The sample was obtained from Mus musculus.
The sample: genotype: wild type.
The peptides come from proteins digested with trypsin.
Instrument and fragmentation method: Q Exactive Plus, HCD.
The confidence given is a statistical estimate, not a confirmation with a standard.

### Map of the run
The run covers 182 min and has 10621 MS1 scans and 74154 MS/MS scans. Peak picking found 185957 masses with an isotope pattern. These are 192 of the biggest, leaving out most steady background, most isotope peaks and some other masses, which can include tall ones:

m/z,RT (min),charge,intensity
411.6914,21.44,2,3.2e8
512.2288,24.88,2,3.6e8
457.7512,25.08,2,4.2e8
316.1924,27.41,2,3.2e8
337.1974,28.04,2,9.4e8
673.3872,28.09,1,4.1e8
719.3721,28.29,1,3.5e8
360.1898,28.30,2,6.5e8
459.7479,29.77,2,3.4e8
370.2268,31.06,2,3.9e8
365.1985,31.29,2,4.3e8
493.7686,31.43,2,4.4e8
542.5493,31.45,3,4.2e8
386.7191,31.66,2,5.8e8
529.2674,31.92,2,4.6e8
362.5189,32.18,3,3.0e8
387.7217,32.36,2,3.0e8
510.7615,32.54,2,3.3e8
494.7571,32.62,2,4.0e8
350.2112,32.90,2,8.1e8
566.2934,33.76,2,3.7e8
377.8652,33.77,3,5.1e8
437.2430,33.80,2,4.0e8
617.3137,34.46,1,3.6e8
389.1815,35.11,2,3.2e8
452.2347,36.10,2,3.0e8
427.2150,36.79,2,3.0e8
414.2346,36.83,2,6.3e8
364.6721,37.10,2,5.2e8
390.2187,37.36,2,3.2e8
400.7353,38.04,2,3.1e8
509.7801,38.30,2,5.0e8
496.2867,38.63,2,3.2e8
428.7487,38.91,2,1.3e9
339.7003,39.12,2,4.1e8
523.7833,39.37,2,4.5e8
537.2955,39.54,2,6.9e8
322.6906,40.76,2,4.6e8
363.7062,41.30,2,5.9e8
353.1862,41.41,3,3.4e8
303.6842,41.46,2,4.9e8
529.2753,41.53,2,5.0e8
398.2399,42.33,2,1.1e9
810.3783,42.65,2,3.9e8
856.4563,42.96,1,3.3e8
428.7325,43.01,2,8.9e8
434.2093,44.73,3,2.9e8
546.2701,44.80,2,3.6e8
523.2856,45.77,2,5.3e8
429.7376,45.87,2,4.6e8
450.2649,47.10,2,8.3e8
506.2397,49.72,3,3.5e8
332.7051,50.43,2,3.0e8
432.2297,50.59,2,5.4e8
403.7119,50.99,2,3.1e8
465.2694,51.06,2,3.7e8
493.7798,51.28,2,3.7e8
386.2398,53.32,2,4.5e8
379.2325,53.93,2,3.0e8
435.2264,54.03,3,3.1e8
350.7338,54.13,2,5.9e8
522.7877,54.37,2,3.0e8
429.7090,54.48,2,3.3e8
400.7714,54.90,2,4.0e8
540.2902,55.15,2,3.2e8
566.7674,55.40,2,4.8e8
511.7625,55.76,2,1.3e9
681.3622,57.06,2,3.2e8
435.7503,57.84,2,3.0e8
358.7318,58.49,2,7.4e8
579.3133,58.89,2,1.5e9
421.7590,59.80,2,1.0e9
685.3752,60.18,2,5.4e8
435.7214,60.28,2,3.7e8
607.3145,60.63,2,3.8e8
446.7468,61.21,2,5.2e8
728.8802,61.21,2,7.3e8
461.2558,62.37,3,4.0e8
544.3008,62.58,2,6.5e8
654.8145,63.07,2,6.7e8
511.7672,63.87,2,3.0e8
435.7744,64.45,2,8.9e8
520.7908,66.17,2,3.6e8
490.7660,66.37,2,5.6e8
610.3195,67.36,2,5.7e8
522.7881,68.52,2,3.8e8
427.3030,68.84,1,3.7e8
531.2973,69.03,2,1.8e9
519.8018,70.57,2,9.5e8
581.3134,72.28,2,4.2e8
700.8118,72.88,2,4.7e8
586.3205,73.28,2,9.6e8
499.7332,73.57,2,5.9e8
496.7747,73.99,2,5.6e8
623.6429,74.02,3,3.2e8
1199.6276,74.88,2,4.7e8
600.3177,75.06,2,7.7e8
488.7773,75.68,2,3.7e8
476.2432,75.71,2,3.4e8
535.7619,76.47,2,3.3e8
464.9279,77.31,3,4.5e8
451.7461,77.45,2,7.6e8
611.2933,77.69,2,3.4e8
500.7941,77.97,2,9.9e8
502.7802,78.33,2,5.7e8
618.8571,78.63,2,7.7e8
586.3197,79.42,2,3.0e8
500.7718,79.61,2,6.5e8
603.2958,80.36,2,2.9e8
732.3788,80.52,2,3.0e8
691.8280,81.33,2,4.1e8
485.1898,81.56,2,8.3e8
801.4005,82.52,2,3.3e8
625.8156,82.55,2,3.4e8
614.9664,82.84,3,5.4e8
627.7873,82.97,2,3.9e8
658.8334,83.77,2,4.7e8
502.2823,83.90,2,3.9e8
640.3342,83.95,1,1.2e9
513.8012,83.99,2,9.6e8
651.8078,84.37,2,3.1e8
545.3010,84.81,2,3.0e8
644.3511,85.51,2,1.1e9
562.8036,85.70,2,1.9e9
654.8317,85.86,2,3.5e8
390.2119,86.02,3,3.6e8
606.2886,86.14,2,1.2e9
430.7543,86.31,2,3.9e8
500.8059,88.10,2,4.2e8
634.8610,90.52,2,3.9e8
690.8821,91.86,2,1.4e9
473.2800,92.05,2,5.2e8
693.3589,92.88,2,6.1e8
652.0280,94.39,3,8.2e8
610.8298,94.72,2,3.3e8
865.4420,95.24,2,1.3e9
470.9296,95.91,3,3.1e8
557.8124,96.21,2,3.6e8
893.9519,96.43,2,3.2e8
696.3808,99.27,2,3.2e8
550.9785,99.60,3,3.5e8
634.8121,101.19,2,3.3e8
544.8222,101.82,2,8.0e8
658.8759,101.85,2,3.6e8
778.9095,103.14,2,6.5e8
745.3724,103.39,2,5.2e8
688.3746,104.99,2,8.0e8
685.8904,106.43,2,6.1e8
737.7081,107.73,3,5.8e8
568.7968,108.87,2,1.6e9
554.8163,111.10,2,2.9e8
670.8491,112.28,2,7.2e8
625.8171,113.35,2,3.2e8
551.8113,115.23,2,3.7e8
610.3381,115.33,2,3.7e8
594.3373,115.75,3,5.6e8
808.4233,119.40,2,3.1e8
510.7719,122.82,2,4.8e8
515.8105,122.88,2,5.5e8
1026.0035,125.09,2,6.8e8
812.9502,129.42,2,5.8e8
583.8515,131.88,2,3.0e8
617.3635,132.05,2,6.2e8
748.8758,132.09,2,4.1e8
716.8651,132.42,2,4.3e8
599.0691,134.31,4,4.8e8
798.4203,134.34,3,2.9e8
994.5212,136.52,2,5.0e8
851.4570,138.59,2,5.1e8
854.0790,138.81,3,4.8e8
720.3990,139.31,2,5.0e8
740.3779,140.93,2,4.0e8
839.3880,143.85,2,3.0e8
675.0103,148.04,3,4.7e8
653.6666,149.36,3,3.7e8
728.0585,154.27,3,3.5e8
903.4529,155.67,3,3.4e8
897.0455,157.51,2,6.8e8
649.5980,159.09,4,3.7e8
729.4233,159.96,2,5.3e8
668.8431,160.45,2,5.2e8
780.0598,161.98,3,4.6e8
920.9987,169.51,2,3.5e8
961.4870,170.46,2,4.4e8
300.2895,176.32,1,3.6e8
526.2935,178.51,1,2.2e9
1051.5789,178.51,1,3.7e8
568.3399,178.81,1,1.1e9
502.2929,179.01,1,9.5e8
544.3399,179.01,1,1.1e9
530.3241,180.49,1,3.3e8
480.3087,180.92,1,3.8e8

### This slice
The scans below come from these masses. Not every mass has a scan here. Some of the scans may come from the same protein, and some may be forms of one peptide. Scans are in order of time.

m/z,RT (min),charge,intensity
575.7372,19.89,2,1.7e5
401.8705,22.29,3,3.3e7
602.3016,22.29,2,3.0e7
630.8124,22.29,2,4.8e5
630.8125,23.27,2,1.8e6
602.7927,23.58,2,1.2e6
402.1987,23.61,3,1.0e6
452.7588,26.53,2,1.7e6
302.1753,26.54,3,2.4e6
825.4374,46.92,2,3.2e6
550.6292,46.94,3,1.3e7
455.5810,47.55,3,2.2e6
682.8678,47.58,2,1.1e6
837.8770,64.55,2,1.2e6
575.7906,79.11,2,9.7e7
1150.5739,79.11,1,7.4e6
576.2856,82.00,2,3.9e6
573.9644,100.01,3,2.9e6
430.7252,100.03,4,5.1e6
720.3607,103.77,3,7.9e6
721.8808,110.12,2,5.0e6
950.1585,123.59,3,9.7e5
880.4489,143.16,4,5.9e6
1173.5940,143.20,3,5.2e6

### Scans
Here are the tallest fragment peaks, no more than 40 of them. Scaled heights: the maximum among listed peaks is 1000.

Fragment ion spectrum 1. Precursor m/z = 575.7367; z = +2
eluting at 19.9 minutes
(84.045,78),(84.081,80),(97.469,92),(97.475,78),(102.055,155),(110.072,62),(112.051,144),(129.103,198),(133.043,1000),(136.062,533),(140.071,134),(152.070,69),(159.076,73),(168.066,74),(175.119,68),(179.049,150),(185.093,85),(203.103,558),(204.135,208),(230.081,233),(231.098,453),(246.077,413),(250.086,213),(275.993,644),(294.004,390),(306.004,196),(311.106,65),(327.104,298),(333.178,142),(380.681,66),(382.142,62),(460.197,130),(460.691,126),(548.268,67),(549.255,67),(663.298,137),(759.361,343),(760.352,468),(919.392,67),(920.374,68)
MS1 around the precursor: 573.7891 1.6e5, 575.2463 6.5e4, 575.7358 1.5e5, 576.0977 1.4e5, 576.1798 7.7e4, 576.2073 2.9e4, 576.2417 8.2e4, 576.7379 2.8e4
Peptide: TEC[Carbamidomethyl]PN[Deamidated]TNEGK
Confidence: 55%
Runners-up: TEC[Carbamidomethyl]PNTN[Deamidated]EGK (45%)
These differ only in where the modification sits.
Fragment assignments (best match): y_2 at 204.135; y_3 at 333.178; y_5 at 548.268; y_6 at 663.298; y_7 at 760.352; y_7^2+ at 380.681; y_8 at 920.374; y_8^2+ at 460.691; b_2 at 231.098; y_1-18 at 129.103; a_2 at 203.103; Imm-E-18 at 84.045; Imm-K-17 at 84.081; Imm-E at 102.055; Imm-C(cam) at 133.043

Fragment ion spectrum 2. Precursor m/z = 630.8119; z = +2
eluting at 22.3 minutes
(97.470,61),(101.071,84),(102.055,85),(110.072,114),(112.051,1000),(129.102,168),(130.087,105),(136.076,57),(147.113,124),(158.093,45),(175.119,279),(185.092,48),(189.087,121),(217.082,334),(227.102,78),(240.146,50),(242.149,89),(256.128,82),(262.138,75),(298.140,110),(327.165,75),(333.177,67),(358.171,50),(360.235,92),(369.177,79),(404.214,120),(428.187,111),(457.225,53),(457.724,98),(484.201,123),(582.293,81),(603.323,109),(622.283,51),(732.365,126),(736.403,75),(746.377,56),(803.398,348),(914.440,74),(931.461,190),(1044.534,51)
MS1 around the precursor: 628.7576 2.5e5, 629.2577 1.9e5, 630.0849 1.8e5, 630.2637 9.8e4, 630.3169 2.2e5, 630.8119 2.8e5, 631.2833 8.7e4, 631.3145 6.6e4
Peptide: SEIQAEQD[Carbamidomethyl]RK
Confidence: 35%
Fragment assignments: y_1 at 147.113; y_4 at 603.323; y_5 at 732.365; y_6 at 803.398; y_7 at 931.461; y_8 at 1044.534; b_2 at 217.082; y_1-18 at 129.102; y_1-17 at 130.087; y_5-17^2+ at 358.171; y_7-17 at 914.440; y_7-18^2+ at 457.225; y_7-17^2+ at 457.724; a_2 at 189.087; Imm-Q at 101.071; Imm-E at 102.055

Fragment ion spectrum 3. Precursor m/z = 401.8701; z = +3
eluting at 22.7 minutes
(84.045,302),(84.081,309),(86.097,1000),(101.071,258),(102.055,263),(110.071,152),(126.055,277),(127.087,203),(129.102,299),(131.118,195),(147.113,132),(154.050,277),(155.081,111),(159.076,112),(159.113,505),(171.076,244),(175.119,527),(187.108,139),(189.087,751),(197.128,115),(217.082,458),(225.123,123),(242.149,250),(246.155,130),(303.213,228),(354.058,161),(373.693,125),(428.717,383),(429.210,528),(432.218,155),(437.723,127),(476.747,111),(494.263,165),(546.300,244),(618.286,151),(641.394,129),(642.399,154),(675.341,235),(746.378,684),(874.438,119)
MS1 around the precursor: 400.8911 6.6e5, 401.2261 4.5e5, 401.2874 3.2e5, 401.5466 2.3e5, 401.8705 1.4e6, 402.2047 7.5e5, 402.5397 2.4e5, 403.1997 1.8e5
Peptide: SEIQAEQDRK
Confidence: 99%
Fragment assignments: y_1 at 147.113; y_2 at 303.213; y_4 at 546.300; y_5 at 675.341; y_6 at 746.378; y_6^2+ at 373.693; y_7 at 874.438; y_7^2+ at 437.723; y_8^2+ at 494.263; b_2 at 217.082; y_1-18 at 129.102; y_7-18^2+ at 428.717; y_7-17^2+ at 429.210; a_2 at 189.087; internal-IQ at 242.149; Imm-E-18 at 84.045; Imm-K-17 at 84.081; Imm-L/I at 86.097; Imm-Q at 101.071; Imm-E at 102.055

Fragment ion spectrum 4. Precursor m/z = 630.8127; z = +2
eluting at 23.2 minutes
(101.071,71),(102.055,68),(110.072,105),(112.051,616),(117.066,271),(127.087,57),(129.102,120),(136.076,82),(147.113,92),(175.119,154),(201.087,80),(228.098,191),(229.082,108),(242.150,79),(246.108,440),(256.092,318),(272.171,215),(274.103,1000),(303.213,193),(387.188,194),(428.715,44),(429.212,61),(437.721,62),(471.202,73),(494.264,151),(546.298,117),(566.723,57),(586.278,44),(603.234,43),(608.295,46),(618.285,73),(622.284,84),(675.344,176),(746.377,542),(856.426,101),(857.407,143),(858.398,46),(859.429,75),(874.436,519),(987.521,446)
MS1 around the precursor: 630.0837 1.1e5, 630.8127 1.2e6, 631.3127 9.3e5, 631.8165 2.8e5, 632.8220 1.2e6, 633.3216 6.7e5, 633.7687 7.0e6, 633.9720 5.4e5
Against scan 3, the neutral mass is about 57.02 Da heavier. Shared peaks include scan 3's y_1, y_2, y_4, y_5, y_6, y_7, y_7^2+ and y_8^2+. Moved by the same mass: scan 3's b_2 to 274.103.
Peptide: [Carbamidomethyl]-SEIQAEQDRK
Confidence: 65%
Fragment assignments: y_1 at 147.113; y_2 at 303.213; y_4 at 546.298; y_5 at 675.344; y_6 at 746.377; y_7 at 874.436; y_7^2+ at 437.721; y_8 at 987.521; y_8^2+ at 494.264; b_2 at 274.103; b_3 at 387.188; b_5 at 586.278; y_1-18 at 129.102; y_7-18 at 856.426; y_7-17 at 857.407; y_7-18^2+ at 428.715; y_7-17^2+ at 429.212; b_2-18 at 256.092; a_1 at 117.066; a_2 at 246.108; internal-AE at 201.087; internal-IQ at 242.150; Imm-Q at 101.071; Imm-E at 102.055

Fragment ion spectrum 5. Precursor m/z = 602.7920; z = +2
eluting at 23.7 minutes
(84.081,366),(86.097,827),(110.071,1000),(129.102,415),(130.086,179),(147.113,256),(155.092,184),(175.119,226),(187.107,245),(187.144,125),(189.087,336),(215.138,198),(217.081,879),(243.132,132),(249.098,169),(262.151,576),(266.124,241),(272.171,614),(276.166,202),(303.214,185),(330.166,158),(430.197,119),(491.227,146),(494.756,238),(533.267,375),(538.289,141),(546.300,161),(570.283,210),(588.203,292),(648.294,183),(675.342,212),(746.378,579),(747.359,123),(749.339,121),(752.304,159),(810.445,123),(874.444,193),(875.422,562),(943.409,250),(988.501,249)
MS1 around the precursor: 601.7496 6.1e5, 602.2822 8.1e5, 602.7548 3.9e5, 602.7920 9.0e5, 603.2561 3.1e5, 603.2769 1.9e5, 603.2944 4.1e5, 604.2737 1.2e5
Compared with scan 3, the neutral mass is about 0.98 Da heavier. The peaks in common include that scan's b_2, y_1, y_2, y_4, y_5 and y_6. Shifted by that mass, divided by the ion's charge: that scan's y_7 to 875.422, y_8^2+ to 494.756.
Peptide: SEIQ[Deamidated]AEQDRK
Confidence: 99%
Fragment assignments: y_1 at 147.113; y_2 at 303.214; y_4 at 546.300; y_5 at 675.342; y_6 at 746.378; y_7 at 875.422; y_8 at 988.501; y_8^2+ at 494.756; b_2 at 217.081; b_3 at 330.166; y_1-18 at 129.102; y_1-17 at 130.086; a_2 at 189.087; internal-EI-28 at 215.138; internal-EI at 243.132; Imm-K-17 at 84.081; Imm-L/I at 86.097

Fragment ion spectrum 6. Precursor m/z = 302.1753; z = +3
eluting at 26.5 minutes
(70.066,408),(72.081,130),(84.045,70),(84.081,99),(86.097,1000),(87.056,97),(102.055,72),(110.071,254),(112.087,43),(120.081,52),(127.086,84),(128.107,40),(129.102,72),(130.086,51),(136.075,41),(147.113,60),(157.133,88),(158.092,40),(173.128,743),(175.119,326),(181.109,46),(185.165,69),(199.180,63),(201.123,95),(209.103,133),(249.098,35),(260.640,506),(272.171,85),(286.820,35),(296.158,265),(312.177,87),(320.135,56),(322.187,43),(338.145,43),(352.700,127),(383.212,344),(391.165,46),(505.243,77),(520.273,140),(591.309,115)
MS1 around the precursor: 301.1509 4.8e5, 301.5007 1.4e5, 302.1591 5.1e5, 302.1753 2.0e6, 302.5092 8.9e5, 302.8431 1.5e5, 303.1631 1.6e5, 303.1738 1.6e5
Peptide: SLIAHAHR
Confidence: 99%
Fragment assignments: y_1 at 175.119; y_2 at 312.177; y_3 at 383.212; y_4 at 520.273; y_4^2+ at 260.640; y_5 at 591.309; y_5^2+ at 296.158; y_6^2+ at 352.700; b_2 at 201.123; y_1-17 at 158.092; a_2 at 173.128; internal-AH-28 at 181.109; internal-AH at 209.103; internal-IAH at 322.187; Imm-L/I at 86.097; Imm-H at 110.071; Imm-R-17 at 112.087

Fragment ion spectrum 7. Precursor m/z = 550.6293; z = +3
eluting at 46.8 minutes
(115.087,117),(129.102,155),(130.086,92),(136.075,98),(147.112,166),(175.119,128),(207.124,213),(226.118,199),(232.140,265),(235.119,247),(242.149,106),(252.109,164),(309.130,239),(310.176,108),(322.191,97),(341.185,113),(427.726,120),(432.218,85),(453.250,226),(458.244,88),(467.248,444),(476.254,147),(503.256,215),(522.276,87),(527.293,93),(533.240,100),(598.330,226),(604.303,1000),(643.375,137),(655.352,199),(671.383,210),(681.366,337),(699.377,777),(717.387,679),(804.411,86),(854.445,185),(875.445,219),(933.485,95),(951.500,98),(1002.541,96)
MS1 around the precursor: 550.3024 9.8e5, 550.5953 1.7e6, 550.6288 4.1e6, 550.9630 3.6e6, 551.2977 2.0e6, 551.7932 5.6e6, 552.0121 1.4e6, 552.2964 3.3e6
Peptide: REIAGATPHITAAEGR
Confidence: 99%
Fragment assignments: y_1 at 175.119; y_2 at 232.140; y_4 at 432.218; y_5 at 503.256; y_6 at 604.303; y_7 at 717.387; y_8 at 854.445; y_8^2+ at 427.726; y_9 at 951.500; y_9^2+ at 476.254; b_5 at 527.293; b_6 at 598.330; b_7 at 699.377; b_9 at 933.485; b_9^2+ at 467.248; b_4-17 at 453.250; b_7-18 at 681.366; b_7-18^2+ at 341.185; b_9-18^2+ at 458.244; a_7 at 671.383; internal-PH-28 at 207.124; internal-PH at 235.119; internal-IAG at 242.149

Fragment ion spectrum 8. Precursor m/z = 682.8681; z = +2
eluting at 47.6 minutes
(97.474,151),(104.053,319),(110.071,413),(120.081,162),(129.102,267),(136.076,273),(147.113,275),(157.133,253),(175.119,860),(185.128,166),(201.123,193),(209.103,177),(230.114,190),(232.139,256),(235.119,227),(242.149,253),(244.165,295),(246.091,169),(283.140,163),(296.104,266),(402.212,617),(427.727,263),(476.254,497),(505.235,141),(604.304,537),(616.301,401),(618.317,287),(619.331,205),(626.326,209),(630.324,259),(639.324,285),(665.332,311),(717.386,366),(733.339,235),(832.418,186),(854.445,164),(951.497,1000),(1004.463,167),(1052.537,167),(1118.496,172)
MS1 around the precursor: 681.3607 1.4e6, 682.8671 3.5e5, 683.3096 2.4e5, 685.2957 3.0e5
Relative to scan 7, the neutral mass is about 285.14 Da lighter. Recurring here: scan 7's y_1, y_2, y_6, y_7, y_8, y_8^2+, y_9 and y_9^2+. Shifted by that mass: that scan's b_5 to 242.149 (b_3 here).
Peptide: IAGATPHITAAEGR
Confidence: 99%
Fragment assignments: y_1 at 175.119; y_2 at 232.139; y_6 at 604.304; y_7 at 717.386; y_8 at 854.445; y_8^2+ at 427.727; y_9 at 951.497; y_9^2+ at 476.254; y_10 at 1052.537; y_13^2+ at 626.326; b_2 at 185.128; b_3 at 242.149; a_2 at 157.133; internal-GAT at 230.114; internal-PH at 235.119; Imm-H at 110.071

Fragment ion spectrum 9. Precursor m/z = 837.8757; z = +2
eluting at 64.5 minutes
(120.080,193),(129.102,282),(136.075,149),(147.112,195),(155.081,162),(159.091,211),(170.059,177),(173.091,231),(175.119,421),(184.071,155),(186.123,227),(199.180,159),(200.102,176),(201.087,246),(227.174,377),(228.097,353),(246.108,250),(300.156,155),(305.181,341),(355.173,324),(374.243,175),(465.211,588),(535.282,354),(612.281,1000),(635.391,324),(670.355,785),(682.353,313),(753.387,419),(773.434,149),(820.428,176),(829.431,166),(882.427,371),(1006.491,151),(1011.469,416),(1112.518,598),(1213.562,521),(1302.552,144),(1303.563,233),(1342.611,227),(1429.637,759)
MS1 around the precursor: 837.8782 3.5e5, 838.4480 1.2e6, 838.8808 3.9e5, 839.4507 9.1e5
Peptide: [Carbamidomethyl]-STSETTEEAFSSSVR
Confidence: 65%
Fragment assignments: y_1 at 175.119; y_5 at 535.282; y_6 at 682.353; y_7 at 753.387; y_8 at 882.427; y_9 at 1011.469; y_10 at 1112.518; y_11 at 1213.562; y_12 at 1342.611; y_13 at 1429.637; b_2 at 246.108; b_2-18 at 228.097; internal-EA-28 at 173.091; internal-EA at 201.087; Imm-F at 120.080

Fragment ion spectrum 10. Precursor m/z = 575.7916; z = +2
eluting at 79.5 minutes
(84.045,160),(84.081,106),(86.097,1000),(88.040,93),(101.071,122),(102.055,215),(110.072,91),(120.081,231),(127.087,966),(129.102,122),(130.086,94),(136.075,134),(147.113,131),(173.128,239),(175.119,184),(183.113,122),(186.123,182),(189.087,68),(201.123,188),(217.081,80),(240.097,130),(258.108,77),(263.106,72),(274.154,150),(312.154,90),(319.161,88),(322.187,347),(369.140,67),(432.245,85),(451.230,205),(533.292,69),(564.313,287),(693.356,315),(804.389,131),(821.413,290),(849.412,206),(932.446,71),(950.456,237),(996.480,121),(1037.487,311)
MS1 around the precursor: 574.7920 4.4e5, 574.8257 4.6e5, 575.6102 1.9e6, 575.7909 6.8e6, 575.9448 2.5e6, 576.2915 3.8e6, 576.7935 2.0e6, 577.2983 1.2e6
Peptide: LSEQELEFR
Confidence: 99%
Fragment assignments: y_1 at 175.119; y_2 at 322.187; y_3 at 451.230; y_4 at 564.313; y_5 at 693.356; y_6 at 821.413; y_7 at 950.456; y_8 at 1037.487; b_2 at 201.123; y_6-17 at 804.389; y_7-18 at 932.446; b_2-18 at 183.113; b_3-18 at 312.154; a_2 at 173.128; internal-SE-28 at 189.087; internal-SE at 217.081; internal-EQ-18 at 240.097; internal-EQ at 258.108; Imm-E-18 at 84.045; Imm-L/I at 86.097; Imm-Q at 101.071; Imm-E at 102.055; Imm-F at 120.081

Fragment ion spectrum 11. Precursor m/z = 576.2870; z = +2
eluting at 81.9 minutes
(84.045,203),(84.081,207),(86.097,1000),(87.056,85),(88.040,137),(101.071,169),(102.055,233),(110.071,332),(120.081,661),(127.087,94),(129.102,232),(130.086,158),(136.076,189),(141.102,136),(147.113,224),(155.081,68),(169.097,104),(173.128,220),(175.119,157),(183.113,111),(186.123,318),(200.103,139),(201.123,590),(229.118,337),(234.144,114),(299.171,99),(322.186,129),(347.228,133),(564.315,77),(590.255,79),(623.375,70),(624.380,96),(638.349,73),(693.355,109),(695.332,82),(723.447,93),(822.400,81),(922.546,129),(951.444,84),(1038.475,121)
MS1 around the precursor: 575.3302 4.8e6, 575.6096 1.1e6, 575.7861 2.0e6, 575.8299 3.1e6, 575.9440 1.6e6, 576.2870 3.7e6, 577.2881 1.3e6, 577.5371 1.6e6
Against scan 10, the neutral mass is about 0.99 Da heavier. Recurring here: that scan's b_2, y_1, y_2, y_4 and y_5. Moved by the same mass: that scan's y_6 to 822.400, y_7 to 951.444, y_8 to 1038.475.
Peptide: LSEQ[Deamidated]ELEFR
Confidence: 90%
Fragment assignments: y_1 at 175.119; y_2 at 322.186; y_4 at 564.315; y_5 at 693.355; y_6 at 822.400; y_7 at 951.444; y_8 at 1038.475; b_2 at 201.123; b_2-18 at 183.113; a_2 at 173.128; Imm-E-18 at 84.045; Imm-L/I at 86.097; Imm-E at 102.055; Imm-F at 120.081

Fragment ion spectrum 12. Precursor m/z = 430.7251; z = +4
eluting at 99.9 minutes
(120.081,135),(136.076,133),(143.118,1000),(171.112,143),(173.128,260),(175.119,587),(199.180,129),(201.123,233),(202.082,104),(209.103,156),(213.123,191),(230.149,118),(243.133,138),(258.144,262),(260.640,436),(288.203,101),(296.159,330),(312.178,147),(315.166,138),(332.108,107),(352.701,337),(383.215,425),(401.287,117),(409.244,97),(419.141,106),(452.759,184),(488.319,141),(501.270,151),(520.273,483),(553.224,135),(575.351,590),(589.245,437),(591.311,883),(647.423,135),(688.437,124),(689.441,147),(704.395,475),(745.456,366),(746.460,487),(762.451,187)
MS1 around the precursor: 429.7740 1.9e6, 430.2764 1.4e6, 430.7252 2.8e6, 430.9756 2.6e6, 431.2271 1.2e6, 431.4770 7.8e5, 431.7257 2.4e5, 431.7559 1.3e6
Against scan 6, this peptide measures about 815.37 Da heavier. Recurring here: scan 6's y_1, y_2, y_3, y_4, y_4^2+, y_5, y_5^2+ and y_6^2+.
Peptide: [Carbamidomethyl]-LSTDDLNSLIAHAHR
Confidence: 80%
Fragment assignments: y_1 at 175.119; y_2 at 312.178; y_3 at 383.215; y_4 at 520.273; y_4^2+ at 260.640; y_5 at 591.311; y_5^2+ at 296.159; y_6 at 704.395; y_6^2+ at 352.701; y_7^2+ at 409.244; y_8^2+ at 452.759; b_1 at 171.112; b_2 at 258.144; b_5 at 589.245; y_9-17^2+ at 501.270; a_1 at 143.118; a_2 at 230.149; internal-SL-28 at 173.128; internal-SL at 201.123; internal-NS at 202.082; internal-AH at 209.103; internal-LNS at 315.166; internal-TDD at 332.108; internal-STDD at 419.141

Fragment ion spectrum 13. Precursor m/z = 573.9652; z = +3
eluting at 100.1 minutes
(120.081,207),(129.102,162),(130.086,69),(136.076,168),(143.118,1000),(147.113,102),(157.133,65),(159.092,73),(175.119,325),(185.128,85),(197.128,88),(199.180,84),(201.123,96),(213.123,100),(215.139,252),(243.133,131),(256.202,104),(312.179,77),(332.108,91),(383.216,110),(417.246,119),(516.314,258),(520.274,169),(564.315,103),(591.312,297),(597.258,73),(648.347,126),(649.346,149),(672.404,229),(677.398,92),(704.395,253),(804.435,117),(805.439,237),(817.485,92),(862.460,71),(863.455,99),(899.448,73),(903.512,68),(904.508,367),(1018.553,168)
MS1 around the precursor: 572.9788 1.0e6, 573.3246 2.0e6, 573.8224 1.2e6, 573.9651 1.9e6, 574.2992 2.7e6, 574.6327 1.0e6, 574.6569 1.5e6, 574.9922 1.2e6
Peptide: [Carbamidomethyl]-LSTDDLNSLIAHAHR
Confidence: 35%
Runners-up: LSTD[Carbamidomethyl]DLNSLIAHAHR (15%); LSTDD[Carbamidomethyl]LNSLIAHAHR (15%)
These differ only in where the modification sits.
Fragment assignments (best match): y_1 at 175.119; y_2 at 312.179; y_3 at 383.216; y_4 at 520.274; y_5 at 591.312; y_6 at 704.395; y_7 at 817.485; y_8 at 904.508; y_9 at 1018.553; a_1 at 143.118; internal-IA-28 at 157.133; internal-IA at 185.128; internal-SL at 201.123; internal-TDD at 332.108

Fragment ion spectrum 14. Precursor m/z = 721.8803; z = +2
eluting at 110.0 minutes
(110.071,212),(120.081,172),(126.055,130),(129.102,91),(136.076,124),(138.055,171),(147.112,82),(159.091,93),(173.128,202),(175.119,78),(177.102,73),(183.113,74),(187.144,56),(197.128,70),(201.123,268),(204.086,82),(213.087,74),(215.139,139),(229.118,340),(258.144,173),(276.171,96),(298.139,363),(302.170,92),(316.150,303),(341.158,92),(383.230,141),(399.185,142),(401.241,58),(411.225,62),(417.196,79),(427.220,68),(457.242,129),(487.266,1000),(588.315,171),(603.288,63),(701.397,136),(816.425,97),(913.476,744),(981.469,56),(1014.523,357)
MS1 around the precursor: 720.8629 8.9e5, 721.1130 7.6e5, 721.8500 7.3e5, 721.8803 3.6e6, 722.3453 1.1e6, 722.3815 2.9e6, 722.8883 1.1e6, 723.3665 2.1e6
Peptide: LDSITPDITPGWK
Confidence: 99%
Fragment assignments: y_1 at 147.112; y_4 at 487.266; y_5 at 588.315; y_6 at 701.397; y_7 at 816.425; y_8 at 913.476; y_8^2+ at 457.242; y_9 at 1014.523; b_2 at 229.118; b_3 at 316.150; y_1-18 at 129.102; b_3-18 at 298.139; b_4-18 at 411.225; a_2 at 201.123; internal-IT-28 at 187.144; internal-IT-18 at 197.128; internal-PD at 213.087; internal-IT at 215.139; internal-SIT at 302.170; internal-PGW at 341.158; internal-DSIT at 417.196; internal-ITPD at 427.220; Imm-W at 159.091

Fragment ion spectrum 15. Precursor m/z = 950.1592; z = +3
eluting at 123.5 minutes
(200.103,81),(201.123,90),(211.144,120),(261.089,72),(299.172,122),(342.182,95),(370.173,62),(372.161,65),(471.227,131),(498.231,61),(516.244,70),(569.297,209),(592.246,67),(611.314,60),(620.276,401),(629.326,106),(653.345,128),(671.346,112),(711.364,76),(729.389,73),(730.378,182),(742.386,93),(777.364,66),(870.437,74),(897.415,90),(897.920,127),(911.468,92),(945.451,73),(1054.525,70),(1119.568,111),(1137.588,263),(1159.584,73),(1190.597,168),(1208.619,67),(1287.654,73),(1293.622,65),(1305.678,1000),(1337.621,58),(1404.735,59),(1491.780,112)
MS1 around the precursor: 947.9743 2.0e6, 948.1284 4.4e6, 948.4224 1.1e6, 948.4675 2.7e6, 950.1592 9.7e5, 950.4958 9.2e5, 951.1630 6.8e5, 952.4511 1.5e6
Peptide: STGAAQIISAAGDTLSVPAPAVQHEDTIK
Confidence: 90%
Fragment assignments: y_6 at 742.386; y_7 at 870.437; y_10 at 1137.588; y_10^2+ at 569.297; y_11 at 1208.619; y_12 at 1305.678; y_12^2+ at 653.345; y_13 at 1404.735; y_14 at 1491.780; b_6 at 516.244; b_7 at 629.326; y_10-18 at 1119.568; y_11-18 at 1190.597; y_12-18 at 1287.654; b_5-18 at 370.173; b_6-18 at 498.231; b_7-18 at 611.314; internal-AQ at 200.103; internal-IS at 201.123; internal-AVQ at 299.172

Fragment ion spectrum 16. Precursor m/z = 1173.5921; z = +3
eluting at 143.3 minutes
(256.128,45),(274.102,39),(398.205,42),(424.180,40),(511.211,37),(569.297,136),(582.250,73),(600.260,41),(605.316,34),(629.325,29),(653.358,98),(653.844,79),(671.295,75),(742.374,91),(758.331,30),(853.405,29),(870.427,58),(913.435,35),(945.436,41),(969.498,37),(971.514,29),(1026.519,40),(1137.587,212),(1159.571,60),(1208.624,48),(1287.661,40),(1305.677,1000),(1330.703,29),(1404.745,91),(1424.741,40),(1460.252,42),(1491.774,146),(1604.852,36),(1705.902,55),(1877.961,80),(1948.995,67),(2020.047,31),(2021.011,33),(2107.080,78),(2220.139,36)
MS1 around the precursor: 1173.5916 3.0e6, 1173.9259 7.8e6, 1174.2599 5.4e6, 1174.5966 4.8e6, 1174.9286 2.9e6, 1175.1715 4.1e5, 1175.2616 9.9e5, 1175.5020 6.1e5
Compared with scan 15, this peptide measures about 670.30 Da heavier. Recurring here: that scan's y_6, y_7, y_10, y_10^2+, y_11, y_12, y_13 and y_14.
Peptide: GDTPASAASTGAAQIISAAGDTLSVPAPAVQHEDTIK
Confidence: 99%
Fragment assignments: y_5 at 605.316; y_6 at 742.374; y_7 at 870.427; y_8 at 969.498; y_10 at 1137.587; y_10^2+ at 569.297; y_11 at 1208.624; y_12 at 1305.677; y_13 at 1404.745; y_14 at 1491.774; y_15 at 1604.852; y_16 at 1705.902; y_18 at 1877.961; y_19 at 1948.995; y_20 at 2020.047; y_21 at 2107.080; y_22 at 2220.139; y_27^2+ at 1330.703; y_29^2+ at 1424.741; y_30^2+ at 1460.252; b_3 at 274.102; b_7 at 600.260; b_8 at 671.295; b_9 at 758.331; y_7-17 at 853.405; y_12-18 at 1287.661; b_5-18 at 424.180; b_6-18 at 511.211; b_7-18 at 582.250; internal-PAS at 256.128; internal-PASAA at 398.205

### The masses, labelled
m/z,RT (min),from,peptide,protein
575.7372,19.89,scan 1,TEC[Carbamidomethyl]PN[Deamidated]TNEGK (site uncertain),Immt
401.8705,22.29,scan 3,SEIQAEQDRK,Immt
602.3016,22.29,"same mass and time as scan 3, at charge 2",SEIQAEQDRK,Immt
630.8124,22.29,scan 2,SEIQAEQD[Carbamidomethyl]RK (only a guess),"Immt, if the peptide is right"
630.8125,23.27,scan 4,[Carbamidomethyl]-SEIQAEQDRK (uncertain),"Immt, if the peptide is right"
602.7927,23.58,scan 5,SEIQ[Deamidated]AEQDRK,Immt
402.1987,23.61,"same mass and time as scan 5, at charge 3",SEIQ[Deamidated]AEQDRK,Immt
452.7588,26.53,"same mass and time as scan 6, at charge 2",SLIAHAHR,Immt
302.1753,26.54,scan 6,SLIAHAHR,Immt
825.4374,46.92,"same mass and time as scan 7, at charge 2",REIAGATPHITAAEGR,Immt
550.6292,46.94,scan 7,REIAGATPHITAAEGR,Immt
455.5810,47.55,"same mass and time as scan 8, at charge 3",IAGATPHITAAEGR,Immt
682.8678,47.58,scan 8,IAGATPHITAAEGR,Immt
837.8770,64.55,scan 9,[Carbamidomethyl]-STSETTEEAFSSSVR (uncertain),"Immt, if the peptide is right"
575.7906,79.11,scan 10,LSEQELEFR,Immt
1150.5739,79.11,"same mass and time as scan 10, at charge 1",LSEQELEFR,Immt
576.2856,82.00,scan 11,LSEQ[Deamidated]ELEFR,Immt
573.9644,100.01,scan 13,[Carbamidomethyl]-LSTDDLNSLIAHAHR (only a guess),"Immt, if the peptide is right"
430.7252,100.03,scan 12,[Carbamidomethyl]-LSTDDLNSLIAHAHR (uncertain),"Immt, if the peptide is right"
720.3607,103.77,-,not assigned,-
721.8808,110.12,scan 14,LDSITPDITPGWK,Immt
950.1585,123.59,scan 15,STGAAQIISAAGDTLSVPAPAVQHEDTIK,Immt
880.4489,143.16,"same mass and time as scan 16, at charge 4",GDTPASAASTGAAQIISAAGDTLSVPAPAVQHEDTIK,Immt
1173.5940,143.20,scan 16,GDTPASAASTGAAQIISAAGDTLSVPAPAVQHEDTIK,Immt

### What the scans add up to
- Scans 1, 3, 5, 6, 7, 8, 10, 11, 14, 15 and 16: 9 peptides of MICOS complex subunit Mic60 (Immt, Q8CAQ8). These scans cover residues 133-179, 314-329, 372-384, 402-409, 457-466 and 516-524 of its 757 residues. Scans 2, 4, 9, 12 and 13 may belong here too.